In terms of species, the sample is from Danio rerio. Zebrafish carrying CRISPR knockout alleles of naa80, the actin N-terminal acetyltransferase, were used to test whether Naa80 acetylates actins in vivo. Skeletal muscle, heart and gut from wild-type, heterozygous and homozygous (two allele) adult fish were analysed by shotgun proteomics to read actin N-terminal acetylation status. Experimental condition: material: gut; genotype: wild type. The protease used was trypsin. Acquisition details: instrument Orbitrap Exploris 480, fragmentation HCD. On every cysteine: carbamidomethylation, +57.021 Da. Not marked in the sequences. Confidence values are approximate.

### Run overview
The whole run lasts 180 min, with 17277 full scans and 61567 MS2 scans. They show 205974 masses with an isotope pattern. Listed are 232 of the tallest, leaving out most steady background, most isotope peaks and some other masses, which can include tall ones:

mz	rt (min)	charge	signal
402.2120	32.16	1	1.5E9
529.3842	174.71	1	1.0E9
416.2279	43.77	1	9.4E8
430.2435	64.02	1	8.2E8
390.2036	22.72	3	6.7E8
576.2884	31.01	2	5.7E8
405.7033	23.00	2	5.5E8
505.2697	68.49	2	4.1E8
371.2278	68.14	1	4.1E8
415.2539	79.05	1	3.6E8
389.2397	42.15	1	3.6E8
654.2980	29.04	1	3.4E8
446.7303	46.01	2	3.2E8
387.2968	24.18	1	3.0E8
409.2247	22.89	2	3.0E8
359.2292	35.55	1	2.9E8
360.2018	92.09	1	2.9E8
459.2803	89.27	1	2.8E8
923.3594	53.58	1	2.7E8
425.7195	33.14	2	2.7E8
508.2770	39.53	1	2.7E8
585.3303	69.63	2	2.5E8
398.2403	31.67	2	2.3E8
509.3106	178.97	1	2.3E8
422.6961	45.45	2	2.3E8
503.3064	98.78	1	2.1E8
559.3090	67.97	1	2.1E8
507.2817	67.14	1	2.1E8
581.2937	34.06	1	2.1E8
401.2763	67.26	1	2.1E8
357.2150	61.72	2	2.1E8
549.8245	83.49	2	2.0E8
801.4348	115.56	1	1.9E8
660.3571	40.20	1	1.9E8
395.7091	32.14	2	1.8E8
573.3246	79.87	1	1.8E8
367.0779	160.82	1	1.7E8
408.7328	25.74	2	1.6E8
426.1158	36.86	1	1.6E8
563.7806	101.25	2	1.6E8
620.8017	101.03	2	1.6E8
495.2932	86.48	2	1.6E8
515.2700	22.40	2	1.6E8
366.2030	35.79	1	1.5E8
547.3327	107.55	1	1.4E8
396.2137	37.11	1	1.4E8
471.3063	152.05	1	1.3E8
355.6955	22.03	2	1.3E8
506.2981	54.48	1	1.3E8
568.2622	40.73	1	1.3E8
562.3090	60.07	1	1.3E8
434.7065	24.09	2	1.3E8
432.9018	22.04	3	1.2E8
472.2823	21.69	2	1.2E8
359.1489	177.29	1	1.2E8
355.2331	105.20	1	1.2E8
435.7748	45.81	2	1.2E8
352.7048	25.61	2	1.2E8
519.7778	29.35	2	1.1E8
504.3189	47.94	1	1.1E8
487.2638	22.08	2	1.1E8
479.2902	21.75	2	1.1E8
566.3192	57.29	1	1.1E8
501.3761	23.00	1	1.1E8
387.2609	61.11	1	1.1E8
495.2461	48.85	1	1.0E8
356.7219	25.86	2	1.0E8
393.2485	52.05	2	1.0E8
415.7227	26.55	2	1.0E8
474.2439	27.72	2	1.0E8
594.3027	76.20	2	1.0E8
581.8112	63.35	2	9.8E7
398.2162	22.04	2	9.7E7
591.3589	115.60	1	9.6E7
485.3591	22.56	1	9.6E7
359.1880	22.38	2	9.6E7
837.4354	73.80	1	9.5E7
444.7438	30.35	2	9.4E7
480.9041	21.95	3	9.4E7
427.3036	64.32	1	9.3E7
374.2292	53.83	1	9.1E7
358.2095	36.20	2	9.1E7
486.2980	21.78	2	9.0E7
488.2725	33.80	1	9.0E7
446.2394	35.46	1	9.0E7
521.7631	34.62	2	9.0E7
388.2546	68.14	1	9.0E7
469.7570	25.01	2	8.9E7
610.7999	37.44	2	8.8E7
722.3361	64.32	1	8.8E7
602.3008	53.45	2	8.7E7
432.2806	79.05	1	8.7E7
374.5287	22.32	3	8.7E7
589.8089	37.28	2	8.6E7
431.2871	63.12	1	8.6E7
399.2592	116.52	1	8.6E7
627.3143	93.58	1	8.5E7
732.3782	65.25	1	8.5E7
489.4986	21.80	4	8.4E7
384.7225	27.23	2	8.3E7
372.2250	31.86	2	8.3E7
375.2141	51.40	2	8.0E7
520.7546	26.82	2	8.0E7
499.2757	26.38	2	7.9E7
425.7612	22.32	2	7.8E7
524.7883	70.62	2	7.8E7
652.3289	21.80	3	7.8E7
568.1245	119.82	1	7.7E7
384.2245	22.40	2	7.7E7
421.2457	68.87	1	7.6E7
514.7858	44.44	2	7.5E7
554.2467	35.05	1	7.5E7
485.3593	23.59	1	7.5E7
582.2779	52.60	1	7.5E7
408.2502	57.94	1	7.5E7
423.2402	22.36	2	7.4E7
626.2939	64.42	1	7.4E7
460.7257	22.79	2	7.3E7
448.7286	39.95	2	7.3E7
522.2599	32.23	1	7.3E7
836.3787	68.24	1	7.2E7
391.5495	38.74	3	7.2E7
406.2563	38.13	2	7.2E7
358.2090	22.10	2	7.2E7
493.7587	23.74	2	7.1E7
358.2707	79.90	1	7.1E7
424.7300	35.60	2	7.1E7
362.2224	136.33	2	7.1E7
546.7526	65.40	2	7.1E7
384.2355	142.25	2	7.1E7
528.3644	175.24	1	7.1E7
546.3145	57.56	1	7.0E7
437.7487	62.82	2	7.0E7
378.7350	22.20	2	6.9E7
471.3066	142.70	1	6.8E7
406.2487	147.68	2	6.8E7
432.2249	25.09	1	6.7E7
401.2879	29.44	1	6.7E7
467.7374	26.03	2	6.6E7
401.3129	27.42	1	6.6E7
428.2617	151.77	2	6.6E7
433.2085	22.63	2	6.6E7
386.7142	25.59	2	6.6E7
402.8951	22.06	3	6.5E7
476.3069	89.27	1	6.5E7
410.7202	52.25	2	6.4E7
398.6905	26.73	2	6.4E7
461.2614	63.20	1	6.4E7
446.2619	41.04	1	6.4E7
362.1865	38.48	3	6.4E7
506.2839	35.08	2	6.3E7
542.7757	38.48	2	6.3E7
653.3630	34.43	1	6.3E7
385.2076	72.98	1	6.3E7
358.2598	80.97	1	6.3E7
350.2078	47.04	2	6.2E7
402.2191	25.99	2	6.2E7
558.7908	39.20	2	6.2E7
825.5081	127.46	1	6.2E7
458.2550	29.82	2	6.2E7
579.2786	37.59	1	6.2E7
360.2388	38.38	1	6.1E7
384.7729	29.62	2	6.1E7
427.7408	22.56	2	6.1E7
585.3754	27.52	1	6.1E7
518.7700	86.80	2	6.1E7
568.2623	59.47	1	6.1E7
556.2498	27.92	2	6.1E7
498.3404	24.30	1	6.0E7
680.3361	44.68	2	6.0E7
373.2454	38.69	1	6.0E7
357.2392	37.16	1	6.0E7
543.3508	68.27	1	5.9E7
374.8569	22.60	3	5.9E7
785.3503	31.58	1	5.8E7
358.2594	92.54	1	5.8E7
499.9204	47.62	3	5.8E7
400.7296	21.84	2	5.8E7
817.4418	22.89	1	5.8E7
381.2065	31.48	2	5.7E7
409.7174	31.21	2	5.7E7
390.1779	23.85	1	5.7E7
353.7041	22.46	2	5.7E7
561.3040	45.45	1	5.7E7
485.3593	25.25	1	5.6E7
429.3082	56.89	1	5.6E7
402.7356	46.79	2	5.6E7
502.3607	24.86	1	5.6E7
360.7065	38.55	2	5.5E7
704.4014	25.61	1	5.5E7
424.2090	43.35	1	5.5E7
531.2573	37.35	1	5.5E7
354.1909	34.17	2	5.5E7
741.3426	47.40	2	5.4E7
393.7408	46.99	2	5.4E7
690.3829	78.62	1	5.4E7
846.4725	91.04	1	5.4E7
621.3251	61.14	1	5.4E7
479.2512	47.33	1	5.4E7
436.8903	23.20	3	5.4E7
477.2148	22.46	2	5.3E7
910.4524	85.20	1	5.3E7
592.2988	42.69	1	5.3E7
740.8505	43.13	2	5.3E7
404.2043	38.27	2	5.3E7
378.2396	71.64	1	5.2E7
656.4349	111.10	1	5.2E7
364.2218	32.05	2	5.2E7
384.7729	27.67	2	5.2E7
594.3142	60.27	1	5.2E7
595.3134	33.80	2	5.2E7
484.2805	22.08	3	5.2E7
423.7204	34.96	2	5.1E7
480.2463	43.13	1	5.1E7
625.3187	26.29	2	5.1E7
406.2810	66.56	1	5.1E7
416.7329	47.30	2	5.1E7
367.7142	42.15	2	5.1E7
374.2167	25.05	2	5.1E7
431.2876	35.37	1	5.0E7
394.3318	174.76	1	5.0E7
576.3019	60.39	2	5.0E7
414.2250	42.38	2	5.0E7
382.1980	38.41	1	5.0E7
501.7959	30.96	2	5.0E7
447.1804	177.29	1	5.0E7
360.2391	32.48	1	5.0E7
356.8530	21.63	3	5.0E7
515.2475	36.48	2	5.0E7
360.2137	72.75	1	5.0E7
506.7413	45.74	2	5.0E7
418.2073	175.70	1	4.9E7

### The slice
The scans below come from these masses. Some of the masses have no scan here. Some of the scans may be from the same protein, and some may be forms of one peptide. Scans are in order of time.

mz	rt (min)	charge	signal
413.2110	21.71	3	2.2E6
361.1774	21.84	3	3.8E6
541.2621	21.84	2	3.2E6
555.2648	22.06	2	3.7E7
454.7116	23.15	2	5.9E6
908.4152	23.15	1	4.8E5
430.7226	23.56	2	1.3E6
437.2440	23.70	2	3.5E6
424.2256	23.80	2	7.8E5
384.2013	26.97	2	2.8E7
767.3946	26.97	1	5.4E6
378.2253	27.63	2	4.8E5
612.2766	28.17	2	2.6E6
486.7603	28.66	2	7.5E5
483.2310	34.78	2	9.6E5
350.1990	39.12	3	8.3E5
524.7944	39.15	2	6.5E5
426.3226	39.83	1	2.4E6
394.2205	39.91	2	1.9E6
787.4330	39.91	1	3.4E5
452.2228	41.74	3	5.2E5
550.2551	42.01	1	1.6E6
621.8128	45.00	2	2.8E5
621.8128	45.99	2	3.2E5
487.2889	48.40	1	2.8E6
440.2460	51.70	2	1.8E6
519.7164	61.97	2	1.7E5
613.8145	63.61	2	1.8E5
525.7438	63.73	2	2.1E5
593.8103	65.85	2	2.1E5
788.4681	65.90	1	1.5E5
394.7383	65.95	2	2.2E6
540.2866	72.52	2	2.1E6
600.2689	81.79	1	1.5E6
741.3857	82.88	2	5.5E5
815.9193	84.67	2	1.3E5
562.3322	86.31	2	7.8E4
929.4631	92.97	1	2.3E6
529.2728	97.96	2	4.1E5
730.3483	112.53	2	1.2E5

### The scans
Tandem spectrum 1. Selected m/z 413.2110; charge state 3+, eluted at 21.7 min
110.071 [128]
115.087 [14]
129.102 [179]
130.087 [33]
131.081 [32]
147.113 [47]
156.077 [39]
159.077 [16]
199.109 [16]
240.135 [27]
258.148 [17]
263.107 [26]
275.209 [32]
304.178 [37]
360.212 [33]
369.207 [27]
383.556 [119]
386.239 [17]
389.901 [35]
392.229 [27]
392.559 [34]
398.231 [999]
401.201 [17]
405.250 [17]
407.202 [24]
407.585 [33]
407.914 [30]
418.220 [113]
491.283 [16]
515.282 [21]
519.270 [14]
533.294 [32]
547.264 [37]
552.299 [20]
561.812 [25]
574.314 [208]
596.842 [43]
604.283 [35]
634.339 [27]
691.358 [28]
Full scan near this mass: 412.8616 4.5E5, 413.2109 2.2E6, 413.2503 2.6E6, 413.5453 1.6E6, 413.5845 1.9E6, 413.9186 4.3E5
Proposed sequence: RFNEGTEEKK (very high, 99%)
From: ATP synthase subunit alpha (atp5fa1, Q08BA1)
Interpreted peaks: 129.102 -> y1-H2O, 130.087 -> y1-NH3, 147.113 -> y1, 258.148 -> y4-H2O++, 275.209 -> y2, 304.178 -> b2, 386.239 -> y3-H2O, 418.220 -> b3, 515.282 -> y4-H2O, 519.270 -> a4, 533.294 -> y4, 547.264 -> b4, 604.283 -> b5, 634.339 -> y5, 691.358 -> y6

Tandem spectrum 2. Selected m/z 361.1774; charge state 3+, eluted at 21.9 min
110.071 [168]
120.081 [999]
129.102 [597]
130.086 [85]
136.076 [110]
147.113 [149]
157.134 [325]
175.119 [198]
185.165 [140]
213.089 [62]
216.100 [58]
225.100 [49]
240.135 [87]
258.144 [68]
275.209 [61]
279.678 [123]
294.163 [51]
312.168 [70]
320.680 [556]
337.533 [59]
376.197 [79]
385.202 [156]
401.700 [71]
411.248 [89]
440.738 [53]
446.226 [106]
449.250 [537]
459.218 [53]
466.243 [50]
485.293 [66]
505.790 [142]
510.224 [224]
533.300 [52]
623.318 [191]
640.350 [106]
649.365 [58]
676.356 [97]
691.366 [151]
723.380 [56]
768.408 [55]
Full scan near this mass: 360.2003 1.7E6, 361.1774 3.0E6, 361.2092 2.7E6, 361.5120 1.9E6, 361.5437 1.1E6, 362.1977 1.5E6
Relative to scan 1, this peptide measures about 156.10 Da lighter. Shared peaks include that scan's y1, y2, y4 and y6.
Proposed sequence: FNEGTEEKK (very high, 98%)
From: ATP synthase subunit alpha (atp5fa1, Q08BA1)
Interpreted peaks: 120.081 -> Imm-F, 129.102 -> y1-H2O, 130.086 -> y1-NH3, 147.113 -> y1, 258.144 -> y4-H2O++, 275.209 -> y2, 401.700 -> y7-H2O++, 459.218 -> y8-NH3++, 533.300 -> y4, 691.366 -> y6

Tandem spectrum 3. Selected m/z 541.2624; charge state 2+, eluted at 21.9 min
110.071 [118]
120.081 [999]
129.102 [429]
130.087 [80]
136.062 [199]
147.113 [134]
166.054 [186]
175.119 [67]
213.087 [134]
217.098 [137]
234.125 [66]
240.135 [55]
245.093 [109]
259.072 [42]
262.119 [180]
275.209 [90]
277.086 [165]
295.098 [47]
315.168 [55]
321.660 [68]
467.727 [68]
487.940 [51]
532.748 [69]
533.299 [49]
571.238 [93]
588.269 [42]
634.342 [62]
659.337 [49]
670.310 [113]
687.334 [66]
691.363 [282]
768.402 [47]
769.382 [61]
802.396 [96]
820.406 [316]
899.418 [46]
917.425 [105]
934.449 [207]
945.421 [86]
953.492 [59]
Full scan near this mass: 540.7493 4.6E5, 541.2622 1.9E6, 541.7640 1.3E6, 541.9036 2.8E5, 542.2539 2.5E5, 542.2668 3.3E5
The same neutral mass as scan 2, in a different charge state and at about the same time. Shared peaks include that scan's y1, y2, y4 and y6.
Proposed sequence: FNEGTEEKK (very high, 99%)
From: ATP synthase subunit alpha (atp5fa1, Q08BA1)
Interpreted peaks: 120.081 -> Imm-F, 129.102 -> y1-H2O, 130.087 -> y1-NH3, 147.113 -> y1, 234.125 -> a2, 245.093 -> b2-NH3, 262.119 -> b2, 275.209 -> y2, 467.727 -> y8++, 532.748 -> precursor-NH3++, 533.299 -> y4, 634.342 -> y5, 691.363 -> y6, 802.396 -> y7-H2O, 820.406 -> y7, 917.425 -> y8-NH3, 934.449 -> y8

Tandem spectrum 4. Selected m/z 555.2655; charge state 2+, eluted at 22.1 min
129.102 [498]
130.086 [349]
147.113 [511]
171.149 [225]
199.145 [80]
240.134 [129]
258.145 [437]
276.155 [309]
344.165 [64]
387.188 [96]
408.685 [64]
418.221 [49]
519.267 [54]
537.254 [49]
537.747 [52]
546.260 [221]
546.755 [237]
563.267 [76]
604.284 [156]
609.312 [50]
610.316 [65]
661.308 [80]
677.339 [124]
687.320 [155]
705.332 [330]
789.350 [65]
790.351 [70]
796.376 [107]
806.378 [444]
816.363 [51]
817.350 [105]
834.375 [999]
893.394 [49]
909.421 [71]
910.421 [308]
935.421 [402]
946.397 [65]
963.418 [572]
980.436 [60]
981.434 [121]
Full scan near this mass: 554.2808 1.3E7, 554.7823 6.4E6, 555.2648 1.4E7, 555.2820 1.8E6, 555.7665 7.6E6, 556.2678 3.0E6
Against scan 1, this peptide measures about 128.09 Da lighter. The peaks in common include that scan's b3, b5 and y1. Shifted by that mass: scan 1's y6 to 563.267 (y5 here).
Proposed sequence: RFNEGTEEK (very high, 99%)
From: ATP synthase subunit alpha (atp5fa1, Q08BA1)
Interpreted peaks: 129.102 -> y1-H2O, 130.086 -> y1-NH3, 147.113 -> y1, 258.145 -> y2-H2O, 276.155 -> y2, 344.165 -> b6-H2O++, 387.188 -> y3-H2O, 408.685 -> b7-H2O++, 418.221 -> b3, 546.260 -> precursor-H2O++, 546.755 -> precursor-NH3++, 563.267 -> y5, 604.284 -> b5, 677.339 -> a6, 687.320 -> b6-H2O, 705.332 -> b6, 806.378 -> a7, 816.363 -> b7-H2O, 817.350 -> b7-NH3, 834.375 -> b7, 935.421 -> a8, 946.397 -> b8-NH3, 963.418 -> b8

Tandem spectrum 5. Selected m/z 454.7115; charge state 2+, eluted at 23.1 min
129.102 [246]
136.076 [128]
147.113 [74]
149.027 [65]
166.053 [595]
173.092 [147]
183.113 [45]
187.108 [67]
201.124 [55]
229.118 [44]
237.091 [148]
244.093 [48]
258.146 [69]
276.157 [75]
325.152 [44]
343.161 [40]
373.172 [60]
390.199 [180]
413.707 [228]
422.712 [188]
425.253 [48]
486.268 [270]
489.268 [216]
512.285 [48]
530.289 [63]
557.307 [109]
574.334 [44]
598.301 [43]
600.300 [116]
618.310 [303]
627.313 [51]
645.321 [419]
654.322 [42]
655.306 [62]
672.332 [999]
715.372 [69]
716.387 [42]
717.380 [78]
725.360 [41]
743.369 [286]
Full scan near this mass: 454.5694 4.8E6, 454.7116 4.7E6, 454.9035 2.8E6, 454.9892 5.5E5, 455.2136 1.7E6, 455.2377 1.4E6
Proposed sequence: RLTDADAM(+15.99) (very high, 99%)
From: ATP synthase subunit alpha (atp5fa1, Q08BA1)
Interpreted peaks: 166.053 -> y1, 173.092 -> y2-CH4SO, 237.091 -> y2, 422.712 -> precursor-CH4SO++, 486.268 -> b4, 557.307 -> b5, 654.322 -> b6-H2O, 655.306 -> b6-NH3, 672.332 -> b6, 715.372 -> a7, 725.360 -> b7-H2O, 743.369 -> b7

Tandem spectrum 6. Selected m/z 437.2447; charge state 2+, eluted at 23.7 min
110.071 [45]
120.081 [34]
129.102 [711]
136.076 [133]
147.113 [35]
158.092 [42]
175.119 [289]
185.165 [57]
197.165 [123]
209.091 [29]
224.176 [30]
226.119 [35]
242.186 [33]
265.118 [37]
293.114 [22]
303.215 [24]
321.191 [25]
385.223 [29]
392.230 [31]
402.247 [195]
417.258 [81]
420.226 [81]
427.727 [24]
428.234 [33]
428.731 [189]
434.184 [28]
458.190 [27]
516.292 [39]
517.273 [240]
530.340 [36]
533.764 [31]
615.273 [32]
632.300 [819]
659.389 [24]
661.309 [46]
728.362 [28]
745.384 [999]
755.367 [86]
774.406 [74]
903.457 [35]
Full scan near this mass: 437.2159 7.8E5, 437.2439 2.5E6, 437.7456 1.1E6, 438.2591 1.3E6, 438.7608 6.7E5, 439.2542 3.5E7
Proposed sequence: KLDDNIR (very high, 99%)
From: 4-hydroxy-2-oxoglutarate aldolase, mitochondrial (zgc:77082, Q6NY77)
Interpreted peaks: 158.092 -> y1-NH3, 175.119 -> y1, 224.176 -> b2-H2O, 242.186 -> b2, 385.223 -> y3-NH3, 402.247 -> y3, 428.234 -> precursor-H2O++, 428.731 -> precursor-NH3++, 458.190 -> int LDDN, 517.273 -> y4, 615.273 -> y5-NH3, 632.300 -> y5, 728.362 -> y6-NH3, 745.384 -> y6
Further peaks fit a co-eluting peptide: NKYEDEINKR, 3+, precursor 436.89. Ions: 303.215 -> y2, 417.258 -> y3, 530.340 -> y4, 774.406 -> y6, 903.457 -> y7

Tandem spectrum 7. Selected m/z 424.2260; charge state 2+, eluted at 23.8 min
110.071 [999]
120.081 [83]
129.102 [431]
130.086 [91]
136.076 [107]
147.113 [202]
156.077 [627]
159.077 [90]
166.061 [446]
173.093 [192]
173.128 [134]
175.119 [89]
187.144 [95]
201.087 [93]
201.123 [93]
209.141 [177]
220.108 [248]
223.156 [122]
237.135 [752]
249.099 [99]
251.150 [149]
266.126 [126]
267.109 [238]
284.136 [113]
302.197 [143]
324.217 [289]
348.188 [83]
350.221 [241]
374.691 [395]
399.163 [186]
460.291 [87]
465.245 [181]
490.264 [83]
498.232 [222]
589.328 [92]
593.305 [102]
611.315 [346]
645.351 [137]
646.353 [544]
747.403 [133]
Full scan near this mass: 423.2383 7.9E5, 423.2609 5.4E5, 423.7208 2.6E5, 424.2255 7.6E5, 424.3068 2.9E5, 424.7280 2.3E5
Proposed sequence: none found

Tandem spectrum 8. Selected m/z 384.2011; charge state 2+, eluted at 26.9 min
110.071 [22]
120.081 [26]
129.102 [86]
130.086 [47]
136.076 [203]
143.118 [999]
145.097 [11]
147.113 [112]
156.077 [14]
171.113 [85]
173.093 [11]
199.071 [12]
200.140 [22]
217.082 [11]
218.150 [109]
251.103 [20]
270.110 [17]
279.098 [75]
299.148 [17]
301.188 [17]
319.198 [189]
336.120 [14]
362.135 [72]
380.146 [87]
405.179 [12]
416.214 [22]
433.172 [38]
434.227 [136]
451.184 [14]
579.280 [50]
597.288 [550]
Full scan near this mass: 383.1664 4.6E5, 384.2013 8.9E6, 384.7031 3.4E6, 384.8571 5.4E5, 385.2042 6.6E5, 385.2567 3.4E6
Proposed sequence: GIYDTAK (very high, 99%)
From: ADP/ATP translocase (slc25a5, Q8JHI0)
Interpreted peaks: 129.102 -> y1-H2O, 130.086 -> y1-NH3, 136.076 -> Imm-Y, 143.118 -> a2, 145.097 -> int TA-CO, 147.113 -> y1, 171.113 -> b2, 173.093 -> int TA, 199.071 -> int DT-H2O, 200.140 -> y2-H2O, 217.082 -> int DT, 218.150 -> y2, 251.103 -> int YD-CO, 279.098 -> int YD, 299.148 -> y5++, 301.188 -> y3-H2O, 319.198 -> y3, 362.135 -> int YDT-H2O, 380.146 -> int YDT, 416.214 -> y4-H2O, 434.227 -> y4, 451.184 -> int YDTA, 579.280 -> y5-H2O, 597.288 -> y5

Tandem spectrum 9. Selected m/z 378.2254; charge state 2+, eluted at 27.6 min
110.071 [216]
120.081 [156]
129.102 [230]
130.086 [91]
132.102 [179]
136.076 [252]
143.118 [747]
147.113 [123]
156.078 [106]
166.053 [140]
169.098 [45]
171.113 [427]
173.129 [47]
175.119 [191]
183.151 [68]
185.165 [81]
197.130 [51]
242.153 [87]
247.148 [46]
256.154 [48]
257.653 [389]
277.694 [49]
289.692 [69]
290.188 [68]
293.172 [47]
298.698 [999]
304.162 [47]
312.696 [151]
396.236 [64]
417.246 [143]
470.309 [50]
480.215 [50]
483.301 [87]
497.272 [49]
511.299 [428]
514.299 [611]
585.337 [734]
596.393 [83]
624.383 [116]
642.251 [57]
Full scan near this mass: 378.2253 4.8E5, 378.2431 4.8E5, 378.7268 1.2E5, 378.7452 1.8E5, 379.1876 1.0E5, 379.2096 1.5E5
Proposed sequence: AVAPIER (very high, 98%)
From: ADP/ATP translocase (slc25a5, Q8JHI0)
Interpreted peaks: 143.118 -> a2, 169.098 -> int AP, 171.113 -> b2, 175.119 -> y1, 242.153 -> b3, 257.653 -> y4++, 293.172 -> y5++, 304.162 -> y2, 417.246 -> y3, 497.272 -> y4-NH3, 514.299 -> y4, 585.337 -> y5

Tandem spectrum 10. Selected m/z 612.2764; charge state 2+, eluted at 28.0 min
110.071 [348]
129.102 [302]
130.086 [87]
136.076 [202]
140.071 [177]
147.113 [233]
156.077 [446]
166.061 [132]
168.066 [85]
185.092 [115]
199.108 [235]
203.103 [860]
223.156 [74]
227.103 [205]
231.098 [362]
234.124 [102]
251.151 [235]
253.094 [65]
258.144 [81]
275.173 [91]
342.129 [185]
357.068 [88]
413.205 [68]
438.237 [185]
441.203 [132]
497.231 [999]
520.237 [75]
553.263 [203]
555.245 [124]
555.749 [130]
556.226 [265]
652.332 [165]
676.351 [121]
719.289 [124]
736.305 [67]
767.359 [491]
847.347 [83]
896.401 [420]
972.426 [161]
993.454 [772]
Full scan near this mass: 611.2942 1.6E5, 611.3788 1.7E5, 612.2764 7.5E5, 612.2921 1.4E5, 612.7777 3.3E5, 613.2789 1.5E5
Proposed sequence: TEPEDVDYQK (very high, 99%)
From: 4-hydroxy-2-oxoglutarate aldolase, mitochondrial (zgc:77082, Q6NY77)
Interpreted peaks: 129.102 -> y1-H2O, 130.086 -> y1-NH3, 136.076 -> Imm-Y, 147.113 -> y1, 199.108 -> int EP-CO, 203.103 -> a2, 227.103 -> int EP, 231.098 -> b2, 258.144 -> y2-NH3, 275.173 -> y2, 342.129 -> int PED, 438.237 -> y3, 497.231 -> y8++, 553.263 -> y4, 556.226 -> int PEDVD, 652.332 -> y5, 719.289 -> int PEDVDY, 767.359 -> y6, 896.401 -> y7, 993.454 -> y8

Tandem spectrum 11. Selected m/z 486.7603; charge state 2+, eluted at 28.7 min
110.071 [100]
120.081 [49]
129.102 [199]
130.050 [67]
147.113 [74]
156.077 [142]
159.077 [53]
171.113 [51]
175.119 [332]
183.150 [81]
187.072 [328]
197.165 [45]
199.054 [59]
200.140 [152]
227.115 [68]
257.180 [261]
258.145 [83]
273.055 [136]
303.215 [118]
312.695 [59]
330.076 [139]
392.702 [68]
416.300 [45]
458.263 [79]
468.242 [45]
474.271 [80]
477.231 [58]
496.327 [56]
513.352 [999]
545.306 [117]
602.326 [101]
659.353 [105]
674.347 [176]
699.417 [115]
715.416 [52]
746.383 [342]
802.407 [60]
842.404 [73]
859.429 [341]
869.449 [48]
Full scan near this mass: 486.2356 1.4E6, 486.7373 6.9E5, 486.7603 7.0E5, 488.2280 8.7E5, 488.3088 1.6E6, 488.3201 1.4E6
Proposed sequence: LGQEELQR (very high, 99%)
From: Ribokinase (rbks, Q6IQD5)
Interpreted peaks: 171.113 -> b2, 175.119 -> y1, 392.702 -> y6-H2O++, 545.306 -> y4, 674.347 -> y5, 802.407 -> y6, 842.404 -> y7-NH3, 859.429 -> y7

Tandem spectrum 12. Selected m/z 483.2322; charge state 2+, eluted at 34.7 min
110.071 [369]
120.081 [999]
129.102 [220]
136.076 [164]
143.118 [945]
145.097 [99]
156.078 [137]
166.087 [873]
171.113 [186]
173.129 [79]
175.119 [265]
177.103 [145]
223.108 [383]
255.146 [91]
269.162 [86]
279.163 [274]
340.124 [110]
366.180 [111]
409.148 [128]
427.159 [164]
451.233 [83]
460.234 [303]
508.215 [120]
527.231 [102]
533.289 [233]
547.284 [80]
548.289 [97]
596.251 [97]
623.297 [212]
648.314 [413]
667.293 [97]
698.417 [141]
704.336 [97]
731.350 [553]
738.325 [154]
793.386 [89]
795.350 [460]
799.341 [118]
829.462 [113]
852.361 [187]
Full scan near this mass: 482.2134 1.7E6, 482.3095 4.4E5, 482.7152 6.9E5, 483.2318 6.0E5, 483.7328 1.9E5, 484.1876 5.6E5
Proposed sequence: GIM(+15.99)DCVVR (very high, 98%)
From: ADP/ATP translocase (slc25a5, Q8JHI0)
Interpreted peaks: 143.118 -> a2, 171.113 -> b2, 175.119 -> y1, 451.233 -> precursor-CH4SO++, 533.289 -> y4, 648.314 -> y5, 731.350 -> y6-CH4SO, 795.350 -> y6

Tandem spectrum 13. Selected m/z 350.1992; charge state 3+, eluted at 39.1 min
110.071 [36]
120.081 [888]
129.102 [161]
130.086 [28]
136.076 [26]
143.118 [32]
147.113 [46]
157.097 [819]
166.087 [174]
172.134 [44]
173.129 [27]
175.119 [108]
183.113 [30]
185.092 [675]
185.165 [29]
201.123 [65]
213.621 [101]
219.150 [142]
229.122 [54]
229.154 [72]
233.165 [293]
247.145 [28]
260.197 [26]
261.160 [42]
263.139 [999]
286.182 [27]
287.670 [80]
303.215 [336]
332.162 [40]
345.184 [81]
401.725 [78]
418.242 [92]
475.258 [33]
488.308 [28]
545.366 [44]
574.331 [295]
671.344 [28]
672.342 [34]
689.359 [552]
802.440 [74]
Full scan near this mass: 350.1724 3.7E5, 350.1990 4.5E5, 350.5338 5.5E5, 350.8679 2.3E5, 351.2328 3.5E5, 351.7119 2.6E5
Proposed sequence: VFLDGVDKR (very high, 99%)
From: ADP/ATP translocase (slc25a5, Q8JHI0)
Interpreted peaks: 120.081 -> Imm-F, 129.102 -> int GV-CO, 157.097 -> int GV, 175.119 -> y1, 219.150 -> a2, 233.165 -> int FL-CO, 247.145 -> b2, 261.160 -> int FL, 287.670 -> y5++, 303.215 -> y2, 345.184 -> y6++, 401.725 -> y7++, 418.242 -> y3, 475.258 -> b4, 574.331 -> y5, 671.344 -> y6-H2O, 689.359 -> y6, 802.440 -> y7

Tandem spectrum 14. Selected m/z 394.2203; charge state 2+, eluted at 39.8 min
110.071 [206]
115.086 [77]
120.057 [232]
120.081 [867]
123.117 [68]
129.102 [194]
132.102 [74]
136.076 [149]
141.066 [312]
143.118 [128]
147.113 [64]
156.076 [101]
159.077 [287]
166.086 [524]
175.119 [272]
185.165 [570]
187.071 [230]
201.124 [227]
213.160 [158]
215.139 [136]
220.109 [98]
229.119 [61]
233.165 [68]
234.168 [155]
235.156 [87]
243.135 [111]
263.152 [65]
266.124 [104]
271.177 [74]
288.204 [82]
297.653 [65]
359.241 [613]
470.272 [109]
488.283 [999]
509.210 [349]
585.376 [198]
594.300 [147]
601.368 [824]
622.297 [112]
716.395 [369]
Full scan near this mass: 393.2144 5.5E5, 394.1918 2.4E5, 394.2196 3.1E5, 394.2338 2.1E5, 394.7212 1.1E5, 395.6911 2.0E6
Proposed sequence: ADLEALR (very high, 99%)
From: 4-hydroxy-2-oxoglutarate aldolase, mitochondrial (zgc:77082, Q6NY77)
Interpreted peaks: 159.077 -> a2, 175.119 -> y1, 187.071 -> b2, 201.124 -> int DL-CO, 215.139 -> int LE-CO, 229.119 -> int DL, 243.135 -> int LE, 271.177 -> y2-NH3, 288.204 -> y2, 359.241 -> y3, 470.272 -> y4-H2O, 488.283 -> y4, 601.368 -> y5, 716.395 -> y6

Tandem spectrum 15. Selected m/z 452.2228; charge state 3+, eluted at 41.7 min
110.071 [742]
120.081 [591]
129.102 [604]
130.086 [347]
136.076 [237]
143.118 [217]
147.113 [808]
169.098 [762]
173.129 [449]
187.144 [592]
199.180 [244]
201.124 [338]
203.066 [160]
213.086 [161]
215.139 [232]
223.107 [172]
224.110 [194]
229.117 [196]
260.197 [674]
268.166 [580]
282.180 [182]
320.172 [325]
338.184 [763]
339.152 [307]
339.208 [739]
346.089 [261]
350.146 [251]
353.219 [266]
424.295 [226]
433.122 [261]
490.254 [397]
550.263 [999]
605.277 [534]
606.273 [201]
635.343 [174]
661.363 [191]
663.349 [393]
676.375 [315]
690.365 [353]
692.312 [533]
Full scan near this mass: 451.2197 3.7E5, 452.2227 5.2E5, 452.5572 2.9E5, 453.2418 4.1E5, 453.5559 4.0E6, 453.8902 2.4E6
Proposed sequence: SIHPDLSDDDIK (very high, 99%)
From: Poly(U)-binding-splicing factor PUF60-B (puf60b, Q6IQE0)
Interpreted peaks: 110.071 -> Imm-H, 129.102 -> y1-H2O, 130.086 -> y1-NH3, 147.113 -> y1, 173.129 -> a2, 201.124 -> b2, 203.066 -> int SD, 213.086 -> int PD, 229.117 -> int DL, 260.197 -> y2, 320.172 -> b3-H2O, 338.184 -> b3, 346.089 -> int DDD, 350.146 -> int HPD, 433.122 -> int SDDD, 490.254 -> y4, 550.263 -> b5, 605.277 -> y5, 663.349 -> b6, 692.312 -> y6

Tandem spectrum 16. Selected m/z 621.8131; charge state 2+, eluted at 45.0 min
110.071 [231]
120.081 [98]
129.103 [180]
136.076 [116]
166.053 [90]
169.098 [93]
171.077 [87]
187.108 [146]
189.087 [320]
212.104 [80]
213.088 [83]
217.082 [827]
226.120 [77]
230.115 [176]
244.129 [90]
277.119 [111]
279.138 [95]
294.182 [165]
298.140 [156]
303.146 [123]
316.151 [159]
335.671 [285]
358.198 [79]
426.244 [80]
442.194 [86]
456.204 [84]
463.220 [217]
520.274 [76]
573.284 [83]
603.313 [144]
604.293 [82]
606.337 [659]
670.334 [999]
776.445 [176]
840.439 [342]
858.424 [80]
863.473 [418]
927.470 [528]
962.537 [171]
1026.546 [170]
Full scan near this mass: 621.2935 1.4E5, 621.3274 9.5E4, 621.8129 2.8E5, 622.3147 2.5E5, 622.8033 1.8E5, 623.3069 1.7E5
Proposed sequence: SEVSGLPM(+15.99)GPPR (very high, 99%)
From: N-acetylneuraminate lyase (npl, Q6NYR8)
Interpreted peaks: 169.098 -> int VS-H2O, 187.108 -> int VS, 189.087 -> a2, 217.082 -> b2, 226.120 -> int VSG-H2O, 244.129 -> int VSG, 298.140 -> b3-H2O, 316.151 -> b3, 335.671 -> y6++, 426.244 -> y4, 442.194 -> b5-H2O, 573.284 -> b6, 606.337 -> y6-CH4SO, 670.334 -> b7, 776.445 -> y8-CH4SO, 840.439 -> y8, 863.473 -> y9-CH4SO, 927.470 -> y9, 962.537 -> y10-CH4SO, 1026.546 -> y10

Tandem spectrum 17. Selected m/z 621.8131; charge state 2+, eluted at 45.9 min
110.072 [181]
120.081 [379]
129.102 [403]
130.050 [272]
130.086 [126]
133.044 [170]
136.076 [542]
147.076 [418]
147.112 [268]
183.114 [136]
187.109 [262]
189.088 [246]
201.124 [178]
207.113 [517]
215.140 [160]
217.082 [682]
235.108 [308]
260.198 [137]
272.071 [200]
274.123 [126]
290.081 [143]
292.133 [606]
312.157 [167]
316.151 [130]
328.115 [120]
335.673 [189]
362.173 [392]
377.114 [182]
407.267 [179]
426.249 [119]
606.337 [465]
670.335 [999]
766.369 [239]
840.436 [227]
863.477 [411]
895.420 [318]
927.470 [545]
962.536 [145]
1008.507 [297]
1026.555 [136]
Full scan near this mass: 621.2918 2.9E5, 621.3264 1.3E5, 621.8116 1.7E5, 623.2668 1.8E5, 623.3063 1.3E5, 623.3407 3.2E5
The same precursor as scan 16. Shared peaks include scan 16's b2, b3, b7, y4, y6++, y8, y9 and y10.
Proposed sequence: SEVSGLPM(+15.99)GPPR (very high, 99%)
From: N-acetylneuraminate lyase (npl, Q6NYR8)
Interpreted peaks: 189.088 -> a2, 217.082 -> b2, 316.151 -> b3, 335.673 -> y6++, 426.249 -> y4, 606.337 -> y6-CH4SO, 670.335 -> b7, 840.436 -> y8, 863.477 -> y9-CH4SO, 927.470 -> y9, 962.536 -> y10-CH4SO, 1026.555 -> y10

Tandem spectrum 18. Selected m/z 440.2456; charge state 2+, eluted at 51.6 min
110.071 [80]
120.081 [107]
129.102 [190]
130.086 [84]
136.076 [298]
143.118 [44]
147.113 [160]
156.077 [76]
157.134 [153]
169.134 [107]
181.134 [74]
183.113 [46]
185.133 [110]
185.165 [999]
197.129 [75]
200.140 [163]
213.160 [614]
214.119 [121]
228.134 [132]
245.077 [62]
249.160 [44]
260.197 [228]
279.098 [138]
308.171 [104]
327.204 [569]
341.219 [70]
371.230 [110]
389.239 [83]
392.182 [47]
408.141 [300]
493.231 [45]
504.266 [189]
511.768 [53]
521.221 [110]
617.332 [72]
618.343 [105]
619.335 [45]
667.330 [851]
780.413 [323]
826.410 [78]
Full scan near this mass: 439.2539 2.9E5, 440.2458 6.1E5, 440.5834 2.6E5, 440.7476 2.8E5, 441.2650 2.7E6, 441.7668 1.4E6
Proposed sequence: VLYDELK (low, 50%); else VLYDEIK (low, 50%)
I/L variants: identical fragment masses.
From: ADP/ATP translocase (slc25a5, Q8JHI0)
Interpreted peaks for the first candidate: 129.102 -> y1-H2O, 130.086 -> y1-NH3, 136.076 -> Imm-Y, 147.113 -> y1, 185.165 -> a2, 213.160 -> b2, 245.077 -> int DE, 260.197 -> y2, 279.098 -> int YD, 371.230 -> y3-H2O, 389.239 -> y3, 392.182 -> int LYD, 408.141 -> int YDE, 504.266 -> y4, 521.221 -> int LYDE, 667.330 -> y5, 780.413 -> y6

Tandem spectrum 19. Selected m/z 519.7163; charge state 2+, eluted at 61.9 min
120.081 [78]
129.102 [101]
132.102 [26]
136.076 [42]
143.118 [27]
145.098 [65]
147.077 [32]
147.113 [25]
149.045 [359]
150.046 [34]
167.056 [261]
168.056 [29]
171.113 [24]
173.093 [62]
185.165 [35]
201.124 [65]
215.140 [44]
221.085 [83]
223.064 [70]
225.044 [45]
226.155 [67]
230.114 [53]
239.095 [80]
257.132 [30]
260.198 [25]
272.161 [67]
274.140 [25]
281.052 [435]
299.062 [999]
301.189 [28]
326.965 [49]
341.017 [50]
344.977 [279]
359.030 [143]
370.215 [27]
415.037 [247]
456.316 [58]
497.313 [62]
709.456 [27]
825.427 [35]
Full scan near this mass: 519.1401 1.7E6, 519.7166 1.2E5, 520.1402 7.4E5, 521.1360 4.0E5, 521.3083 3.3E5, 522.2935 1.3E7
Proposed sequence: M(+15.99)ADAGADCVL (low, 40%)
From: 4-hydroxy-2-oxoglutarate aldolase, mitochondrial (zgc:77082, Q6NY77), if the peptide is right
Interpreted peaks: 132.102 -> y1

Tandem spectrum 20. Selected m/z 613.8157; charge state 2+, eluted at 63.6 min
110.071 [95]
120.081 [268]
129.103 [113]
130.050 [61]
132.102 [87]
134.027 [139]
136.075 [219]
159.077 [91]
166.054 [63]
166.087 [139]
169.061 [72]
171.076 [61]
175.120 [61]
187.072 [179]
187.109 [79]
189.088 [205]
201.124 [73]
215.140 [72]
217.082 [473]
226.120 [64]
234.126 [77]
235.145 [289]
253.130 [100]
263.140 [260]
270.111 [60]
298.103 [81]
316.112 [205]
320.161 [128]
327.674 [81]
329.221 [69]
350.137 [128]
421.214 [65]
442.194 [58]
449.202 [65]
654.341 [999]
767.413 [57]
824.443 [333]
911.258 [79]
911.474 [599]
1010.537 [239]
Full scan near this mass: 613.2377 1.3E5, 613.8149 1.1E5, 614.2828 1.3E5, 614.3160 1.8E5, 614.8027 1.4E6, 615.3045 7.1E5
Relative to scan 16, the neutral mass is about 15.99 Da lighter. The peaks in common include scan 16's b2. Shifted by that mass, divided by the ion's charge: that scan's y6++ to 327.674, y8 to 824.443, y9 to 911.474, y10 to 1010.537.
Proposed sequence: SEVSGLPMGPPR (very high, 99%)
From: N-acetylneuraminate lyase (npl, Q6NYR8)
Interpreted peaks: 175.120 -> y1, 187.109 -> int VS, 189.088 -> a2, 217.082 -> b2, 327.674 -> y6++, 442.194 -> b5-H2O, 654.341 -> y6, 767.413 -> y7, 824.443 -> y8, 911.474 -> y9, 1010.537 -> y10

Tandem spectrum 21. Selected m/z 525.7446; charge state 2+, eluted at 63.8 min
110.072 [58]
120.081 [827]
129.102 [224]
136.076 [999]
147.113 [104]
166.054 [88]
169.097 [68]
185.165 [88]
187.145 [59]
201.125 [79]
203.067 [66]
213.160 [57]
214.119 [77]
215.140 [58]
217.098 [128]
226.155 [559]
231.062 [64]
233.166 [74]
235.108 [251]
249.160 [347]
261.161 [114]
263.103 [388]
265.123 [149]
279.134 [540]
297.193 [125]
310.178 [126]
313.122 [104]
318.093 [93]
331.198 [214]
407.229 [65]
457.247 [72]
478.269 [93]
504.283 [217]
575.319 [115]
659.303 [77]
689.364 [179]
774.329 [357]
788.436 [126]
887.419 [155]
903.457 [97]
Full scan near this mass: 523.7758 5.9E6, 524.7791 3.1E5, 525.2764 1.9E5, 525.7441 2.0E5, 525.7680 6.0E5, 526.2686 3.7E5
Proposed sequence: YLDSDFYK (high, 95%)
From: Ribokinase (rbks, Q6IQD5)
Interpreted peaks: 120.081 -> Imm-F, 129.102 -> y1-H2O, 136.076 -> Imm-Y, 147.113 -> y1, 249.160 -> a2, 310.178 -> y2, 318.093 -> int DSD, 457.247 -> y3, 659.303 -> y5, 774.329 -> y6, 887.419 -> y7

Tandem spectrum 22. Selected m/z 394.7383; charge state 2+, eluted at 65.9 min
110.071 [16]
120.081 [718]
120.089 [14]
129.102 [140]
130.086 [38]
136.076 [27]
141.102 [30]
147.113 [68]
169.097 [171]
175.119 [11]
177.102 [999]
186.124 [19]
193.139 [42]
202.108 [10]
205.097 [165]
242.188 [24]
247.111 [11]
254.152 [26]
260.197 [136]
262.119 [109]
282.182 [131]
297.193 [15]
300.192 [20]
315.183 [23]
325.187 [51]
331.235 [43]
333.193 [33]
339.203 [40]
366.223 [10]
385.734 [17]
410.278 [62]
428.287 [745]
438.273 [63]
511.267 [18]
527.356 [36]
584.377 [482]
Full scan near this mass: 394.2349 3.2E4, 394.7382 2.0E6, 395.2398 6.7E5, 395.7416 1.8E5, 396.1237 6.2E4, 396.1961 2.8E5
Proposed sequence: GFGVPALK (very high, 99%)
From: 4-hydroxy-2-oxoglutarate aldolase, mitochondrial (zgc:77082, Q6NY77)
Interpreted peaks: 120.081 -> Imm-F, 129.102 -> y1-H2O, 130.086 -> y1-NH3, 141.102 -> int PA-CO, 147.113 -> y1, 169.097 -> int PA, 177.102 -> a2, 205.097 -> b2, 242.188 -> y2-H2O, 254.152 -> int GVP, 260.197 -> y2, 262.119 -> b3, 282.182 -> int PAL, 325.187 -> int GVPA, 331.235 -> y3, 366.223 -> y7++, 385.734 -> precursor-H2O++, 410.278 -> y4-H2O, 428.287 -> y4, 511.267 -> b6-H2O, 527.356 -> y5, 584.377 -> y6

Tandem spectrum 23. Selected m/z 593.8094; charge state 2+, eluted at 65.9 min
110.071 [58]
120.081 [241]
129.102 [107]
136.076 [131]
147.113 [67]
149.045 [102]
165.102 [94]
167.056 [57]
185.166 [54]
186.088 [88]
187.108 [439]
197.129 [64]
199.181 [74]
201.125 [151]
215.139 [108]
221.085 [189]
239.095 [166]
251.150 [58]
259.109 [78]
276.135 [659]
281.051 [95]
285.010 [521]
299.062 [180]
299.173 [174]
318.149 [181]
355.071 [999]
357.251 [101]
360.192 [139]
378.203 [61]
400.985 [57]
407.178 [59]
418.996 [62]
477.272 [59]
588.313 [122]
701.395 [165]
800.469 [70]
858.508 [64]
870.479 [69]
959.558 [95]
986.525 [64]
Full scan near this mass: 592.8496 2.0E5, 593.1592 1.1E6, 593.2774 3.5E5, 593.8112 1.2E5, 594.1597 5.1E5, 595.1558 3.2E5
Proposed sequence: EAADVLNGIER (moderate, 75%)
From: N-acetylneuraminate lyase (npl, Q6NYR8), if the peptide is right
Interpreted peaks: 588.313 -> y5, 701.395 -> y6, 800.469 -> y7, 986.525 -> y9

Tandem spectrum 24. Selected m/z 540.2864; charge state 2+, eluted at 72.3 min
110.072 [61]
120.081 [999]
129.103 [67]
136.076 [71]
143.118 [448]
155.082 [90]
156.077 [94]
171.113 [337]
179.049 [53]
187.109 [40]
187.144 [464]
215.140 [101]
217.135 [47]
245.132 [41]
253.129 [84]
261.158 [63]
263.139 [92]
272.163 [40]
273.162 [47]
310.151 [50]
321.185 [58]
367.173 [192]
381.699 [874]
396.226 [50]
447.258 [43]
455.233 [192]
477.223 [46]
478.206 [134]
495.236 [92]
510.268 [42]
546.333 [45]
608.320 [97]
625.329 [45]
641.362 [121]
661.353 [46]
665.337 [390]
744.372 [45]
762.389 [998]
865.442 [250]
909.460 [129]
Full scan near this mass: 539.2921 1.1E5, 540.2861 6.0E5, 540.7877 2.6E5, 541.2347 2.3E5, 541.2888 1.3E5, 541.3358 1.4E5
Proposed sequence: TLGFDVSVNK (moderate, 75%)
From: N-acetylneuraminate lyase (npl, Q6NYR8), if the peptide is right
Interpreted peaks: 120.081 -> Imm-F, 129.103 -> y1-H2O, 187.144 -> a2, 215.140 -> b2, 261.158 -> y2, 272.163 -> b3, 447.258 -> y4, 546.333 -> y5, 661.353 -> y6, 865.442 -> y8

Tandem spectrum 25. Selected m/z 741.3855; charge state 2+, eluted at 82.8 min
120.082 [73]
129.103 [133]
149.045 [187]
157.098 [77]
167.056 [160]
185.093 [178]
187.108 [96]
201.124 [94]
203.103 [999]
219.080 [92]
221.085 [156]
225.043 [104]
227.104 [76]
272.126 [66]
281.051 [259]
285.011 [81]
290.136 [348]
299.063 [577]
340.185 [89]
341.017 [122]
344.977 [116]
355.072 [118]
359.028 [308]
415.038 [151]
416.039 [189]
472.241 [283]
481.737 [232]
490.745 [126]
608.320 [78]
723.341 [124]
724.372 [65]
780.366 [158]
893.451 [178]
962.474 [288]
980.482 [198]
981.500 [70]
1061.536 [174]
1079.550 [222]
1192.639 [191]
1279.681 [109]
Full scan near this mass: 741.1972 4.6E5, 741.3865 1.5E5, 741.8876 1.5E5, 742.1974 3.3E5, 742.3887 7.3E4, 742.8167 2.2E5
Proposed sequence: HAASIGADGISVISPS (very high, 99%)
From: N-acetylneuraminate lyase (npl, Q6NYR8)
Interpreted peaks: 185.093 -> y2-H2O, 187.108 -> int SV, 201.124 -> int SI, 203.103 -> y2, 272.126 -> y3-H2O, 290.136 -> y3, 481.737 -> b11-H2O++, 490.745 -> b11++, 608.320 -> b7, 723.341 -> b8, 780.366 -> b9, 893.451 -> b10, 962.474 -> b11-H2O, 980.482 -> b11, 1061.536 -> b12-H2O, 1079.550 -> b12, 1192.639 -> b13, 1279.681 -> b14

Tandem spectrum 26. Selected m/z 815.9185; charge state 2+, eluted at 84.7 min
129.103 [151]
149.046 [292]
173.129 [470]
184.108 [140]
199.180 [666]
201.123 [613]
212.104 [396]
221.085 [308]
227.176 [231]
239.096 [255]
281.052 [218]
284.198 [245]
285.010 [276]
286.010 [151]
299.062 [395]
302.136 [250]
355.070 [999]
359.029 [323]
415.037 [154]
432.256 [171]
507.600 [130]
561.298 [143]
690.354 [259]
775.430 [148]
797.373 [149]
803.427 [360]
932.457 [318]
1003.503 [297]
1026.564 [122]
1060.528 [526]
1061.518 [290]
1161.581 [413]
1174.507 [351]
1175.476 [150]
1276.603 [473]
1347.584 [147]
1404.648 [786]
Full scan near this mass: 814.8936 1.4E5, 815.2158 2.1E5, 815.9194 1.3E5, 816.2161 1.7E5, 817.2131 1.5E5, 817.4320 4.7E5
Proposed sequence: ILGADTGAELEETGRV (very high, 99%)
From: ATP synthase subunit alpha (atp5fa1, Q08BA1)
Interpreted peaks: 199.180 -> a2, 227.176 -> b2, 284.198 -> b3, 432.256 -> y4, 561.298 -> y5, 690.354 -> y6, 803.427 -> y7, 932.457 -> y8, 1003.503 -> y9, 1060.528 -> y10, 1161.581 -> y11, 1276.603 -> y12, 1404.648 -> y14

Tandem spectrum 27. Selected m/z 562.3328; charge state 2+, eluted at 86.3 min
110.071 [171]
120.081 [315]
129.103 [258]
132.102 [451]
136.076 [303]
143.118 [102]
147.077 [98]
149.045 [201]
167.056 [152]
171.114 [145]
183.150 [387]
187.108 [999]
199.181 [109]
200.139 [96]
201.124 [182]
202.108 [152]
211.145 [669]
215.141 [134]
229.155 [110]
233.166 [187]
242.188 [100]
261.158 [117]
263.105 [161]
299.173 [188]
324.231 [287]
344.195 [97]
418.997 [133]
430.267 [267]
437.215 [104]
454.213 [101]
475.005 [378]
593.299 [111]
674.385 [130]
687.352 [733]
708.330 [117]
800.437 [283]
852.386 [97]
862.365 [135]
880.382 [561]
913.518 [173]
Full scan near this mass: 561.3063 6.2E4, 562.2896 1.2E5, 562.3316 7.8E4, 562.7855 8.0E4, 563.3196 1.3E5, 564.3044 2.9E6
Proposed sequence: LPLLPCPVSK (high, 90%)
From: N-acetylneuraminate lyase (npl, Q6NYR8)
Interpreted peaks: 129.103 -> y1-H2O, 183.150 -> a2, 211.145 -> b2, 324.231 -> b3, 430.267 -> y4, 454.213 -> int PCPV, 687.352 -> y6, 800.437 -> y7, 913.518 -> y8

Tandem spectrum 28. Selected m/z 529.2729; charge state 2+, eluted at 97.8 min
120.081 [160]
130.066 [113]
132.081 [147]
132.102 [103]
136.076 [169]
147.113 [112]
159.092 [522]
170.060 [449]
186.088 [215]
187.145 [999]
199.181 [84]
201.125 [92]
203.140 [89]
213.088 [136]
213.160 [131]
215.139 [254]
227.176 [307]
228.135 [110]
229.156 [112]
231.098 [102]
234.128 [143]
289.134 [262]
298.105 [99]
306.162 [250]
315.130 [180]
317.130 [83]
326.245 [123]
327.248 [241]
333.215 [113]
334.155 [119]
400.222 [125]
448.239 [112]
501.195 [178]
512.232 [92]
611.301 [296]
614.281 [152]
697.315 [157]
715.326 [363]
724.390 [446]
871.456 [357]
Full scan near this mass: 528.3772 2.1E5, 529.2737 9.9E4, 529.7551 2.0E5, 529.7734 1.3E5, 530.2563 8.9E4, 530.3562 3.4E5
Proposed sequence: WFIYDSVK (very high, 99%)
From: Solute carrier family 25 member 3 (slc25a3b, Q7ZV45)
Interpreted peaks: 120.081 -> Imm-F, 136.076 -> Imm-Y, 147.113 -> y1, 159.092 -> Imm-W, 229.156 -> y2-NH3, 306.162 -> a2, 333.215 -> y3, 334.155 -> b2, 448.239 -> y4, 611.301 -> y5, 724.390 -> y6, 871.456 -> y7

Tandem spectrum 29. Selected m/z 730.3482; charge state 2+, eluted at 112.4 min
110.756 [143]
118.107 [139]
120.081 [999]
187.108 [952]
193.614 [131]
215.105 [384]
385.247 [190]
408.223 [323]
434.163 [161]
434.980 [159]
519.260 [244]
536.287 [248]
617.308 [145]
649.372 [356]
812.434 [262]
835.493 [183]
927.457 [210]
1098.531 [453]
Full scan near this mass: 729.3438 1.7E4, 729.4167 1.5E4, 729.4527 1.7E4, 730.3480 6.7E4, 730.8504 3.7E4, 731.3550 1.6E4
Proposed sequence: DVFGNDYIQNFK (very high, 99%)
From: Ribokinase (rbks, Q6IQD5)
Interpreted peaks: 120.081 -> Imm-F, 187.108 -> a2, 215.105 -> b2, 408.223 -> y3, 519.260 -> y4-NH3, 536.287 -> y4, 649.372 -> y5, 812.434 -> y6, 927.457 -> y7, 1098.531 -> y9

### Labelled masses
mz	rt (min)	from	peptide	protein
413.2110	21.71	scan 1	RFNEGTEEKK	atp5fa1
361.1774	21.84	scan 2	FNEGTEEKK	atp5fa1
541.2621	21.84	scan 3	FNEGTEEKK	atp5fa1
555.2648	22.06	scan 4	RFNEGTEEK	atp5fa1
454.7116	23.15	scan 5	RLTDADAM(+15.99)	atp5fa1
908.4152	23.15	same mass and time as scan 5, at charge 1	RLTDADAM(+15.99)	atp5fa1
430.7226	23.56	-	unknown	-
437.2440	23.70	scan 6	KLDDNIR	zgc:77082
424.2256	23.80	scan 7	unknown	-
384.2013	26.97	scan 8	GIYDTAK	slc25a5
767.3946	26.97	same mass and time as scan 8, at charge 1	GIYDTAK	slc25a5
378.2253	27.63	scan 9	AVAPIER	slc25a5
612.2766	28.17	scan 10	TEPEDVDYQK	zgc:77082
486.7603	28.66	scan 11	LGQEELQR	rbks
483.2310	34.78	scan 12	GIM(+15.99)DCVVR	slc25a5
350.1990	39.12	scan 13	VFLDGVDKR	slc25a5
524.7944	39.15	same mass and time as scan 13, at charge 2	VFLDGVDKR	slc25a5
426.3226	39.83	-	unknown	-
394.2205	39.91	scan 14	ADLEALR	zgc:77082
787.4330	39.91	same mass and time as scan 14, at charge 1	ADLEALR	zgc:77082
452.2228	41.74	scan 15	SIHPDLSDDDIK	puf60b
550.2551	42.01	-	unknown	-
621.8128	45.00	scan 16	SEVSGLPM(+15.99)GPPR	npl
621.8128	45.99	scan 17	SEVSGLPM(+15.99)GPPR	npl
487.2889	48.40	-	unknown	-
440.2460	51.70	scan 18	VLYDELK (I or L uncertain)	slc25a5
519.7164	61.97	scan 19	M(+15.99)ADAGADCVL (only a guess)	zgc:77082, if the peptide is right
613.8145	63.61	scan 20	SEVSGLPMGPPR	npl
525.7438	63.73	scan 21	YLDSDFYK	rbks
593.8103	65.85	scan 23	EAADVLNGIER (uncertain)	npl, if the peptide is right
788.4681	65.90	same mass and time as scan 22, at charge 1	GFGVPALK	zgc:77082
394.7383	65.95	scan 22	GFGVPALK	zgc:77082
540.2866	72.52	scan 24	TLGFDVSVNK (uncertain)	npl, if the peptide is right
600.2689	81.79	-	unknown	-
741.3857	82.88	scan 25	HAASIGADGISVISPS	npl
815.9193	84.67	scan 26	ILGADTGAELEETGRV	atp5fa1
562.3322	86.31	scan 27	LPLLPCPVSK	npl
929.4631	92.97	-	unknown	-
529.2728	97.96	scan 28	WFIYDSVK	slc25a3b
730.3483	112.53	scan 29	DVFGNDYIQNFK	rbks

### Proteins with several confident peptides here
- Scans 1, 2, 3, 4, 5 and 26: 5 peptides of ATP synthase subunit alpha (atp5fa1, Q08BA1). These scans cover residues 58-73, 230-239 and 261-268 of its 551 residues.
- Scans 6, 10, 14 and 22: 4 peptides of 4-hydroxy-2-oxoglutarate aldolase, mitochondrial (zgc:77082, Q6NY77). These scans cover residues 44-59, 279-286 and 309-315 of its 324 residues. Scan 19 may belong here too.
- Scans 8, 9, 12, 13 and 18: 5 peptides of ADP/ATP translocase (slc25a5, Q8JHI0). These scans cover residues 25-31, 53-60, 98-106, 193-199 and 289-295 of its 298 residues.
- Scans 11, 21 and 29: 3 peptides of Ribokinase (rbks, Q6IQD5). These scans cover residues 67-78, 120-127 and 173-180 of its 311 residues.
- Scans 16, 17, 20, 25 and 27: 3 peptides of N-acetylneuraminate lyase (npl, Q6NYR8). These scans cover residues 99-114 and 271-292 of its 307 residues. Scans 23 and 24 may belong here too.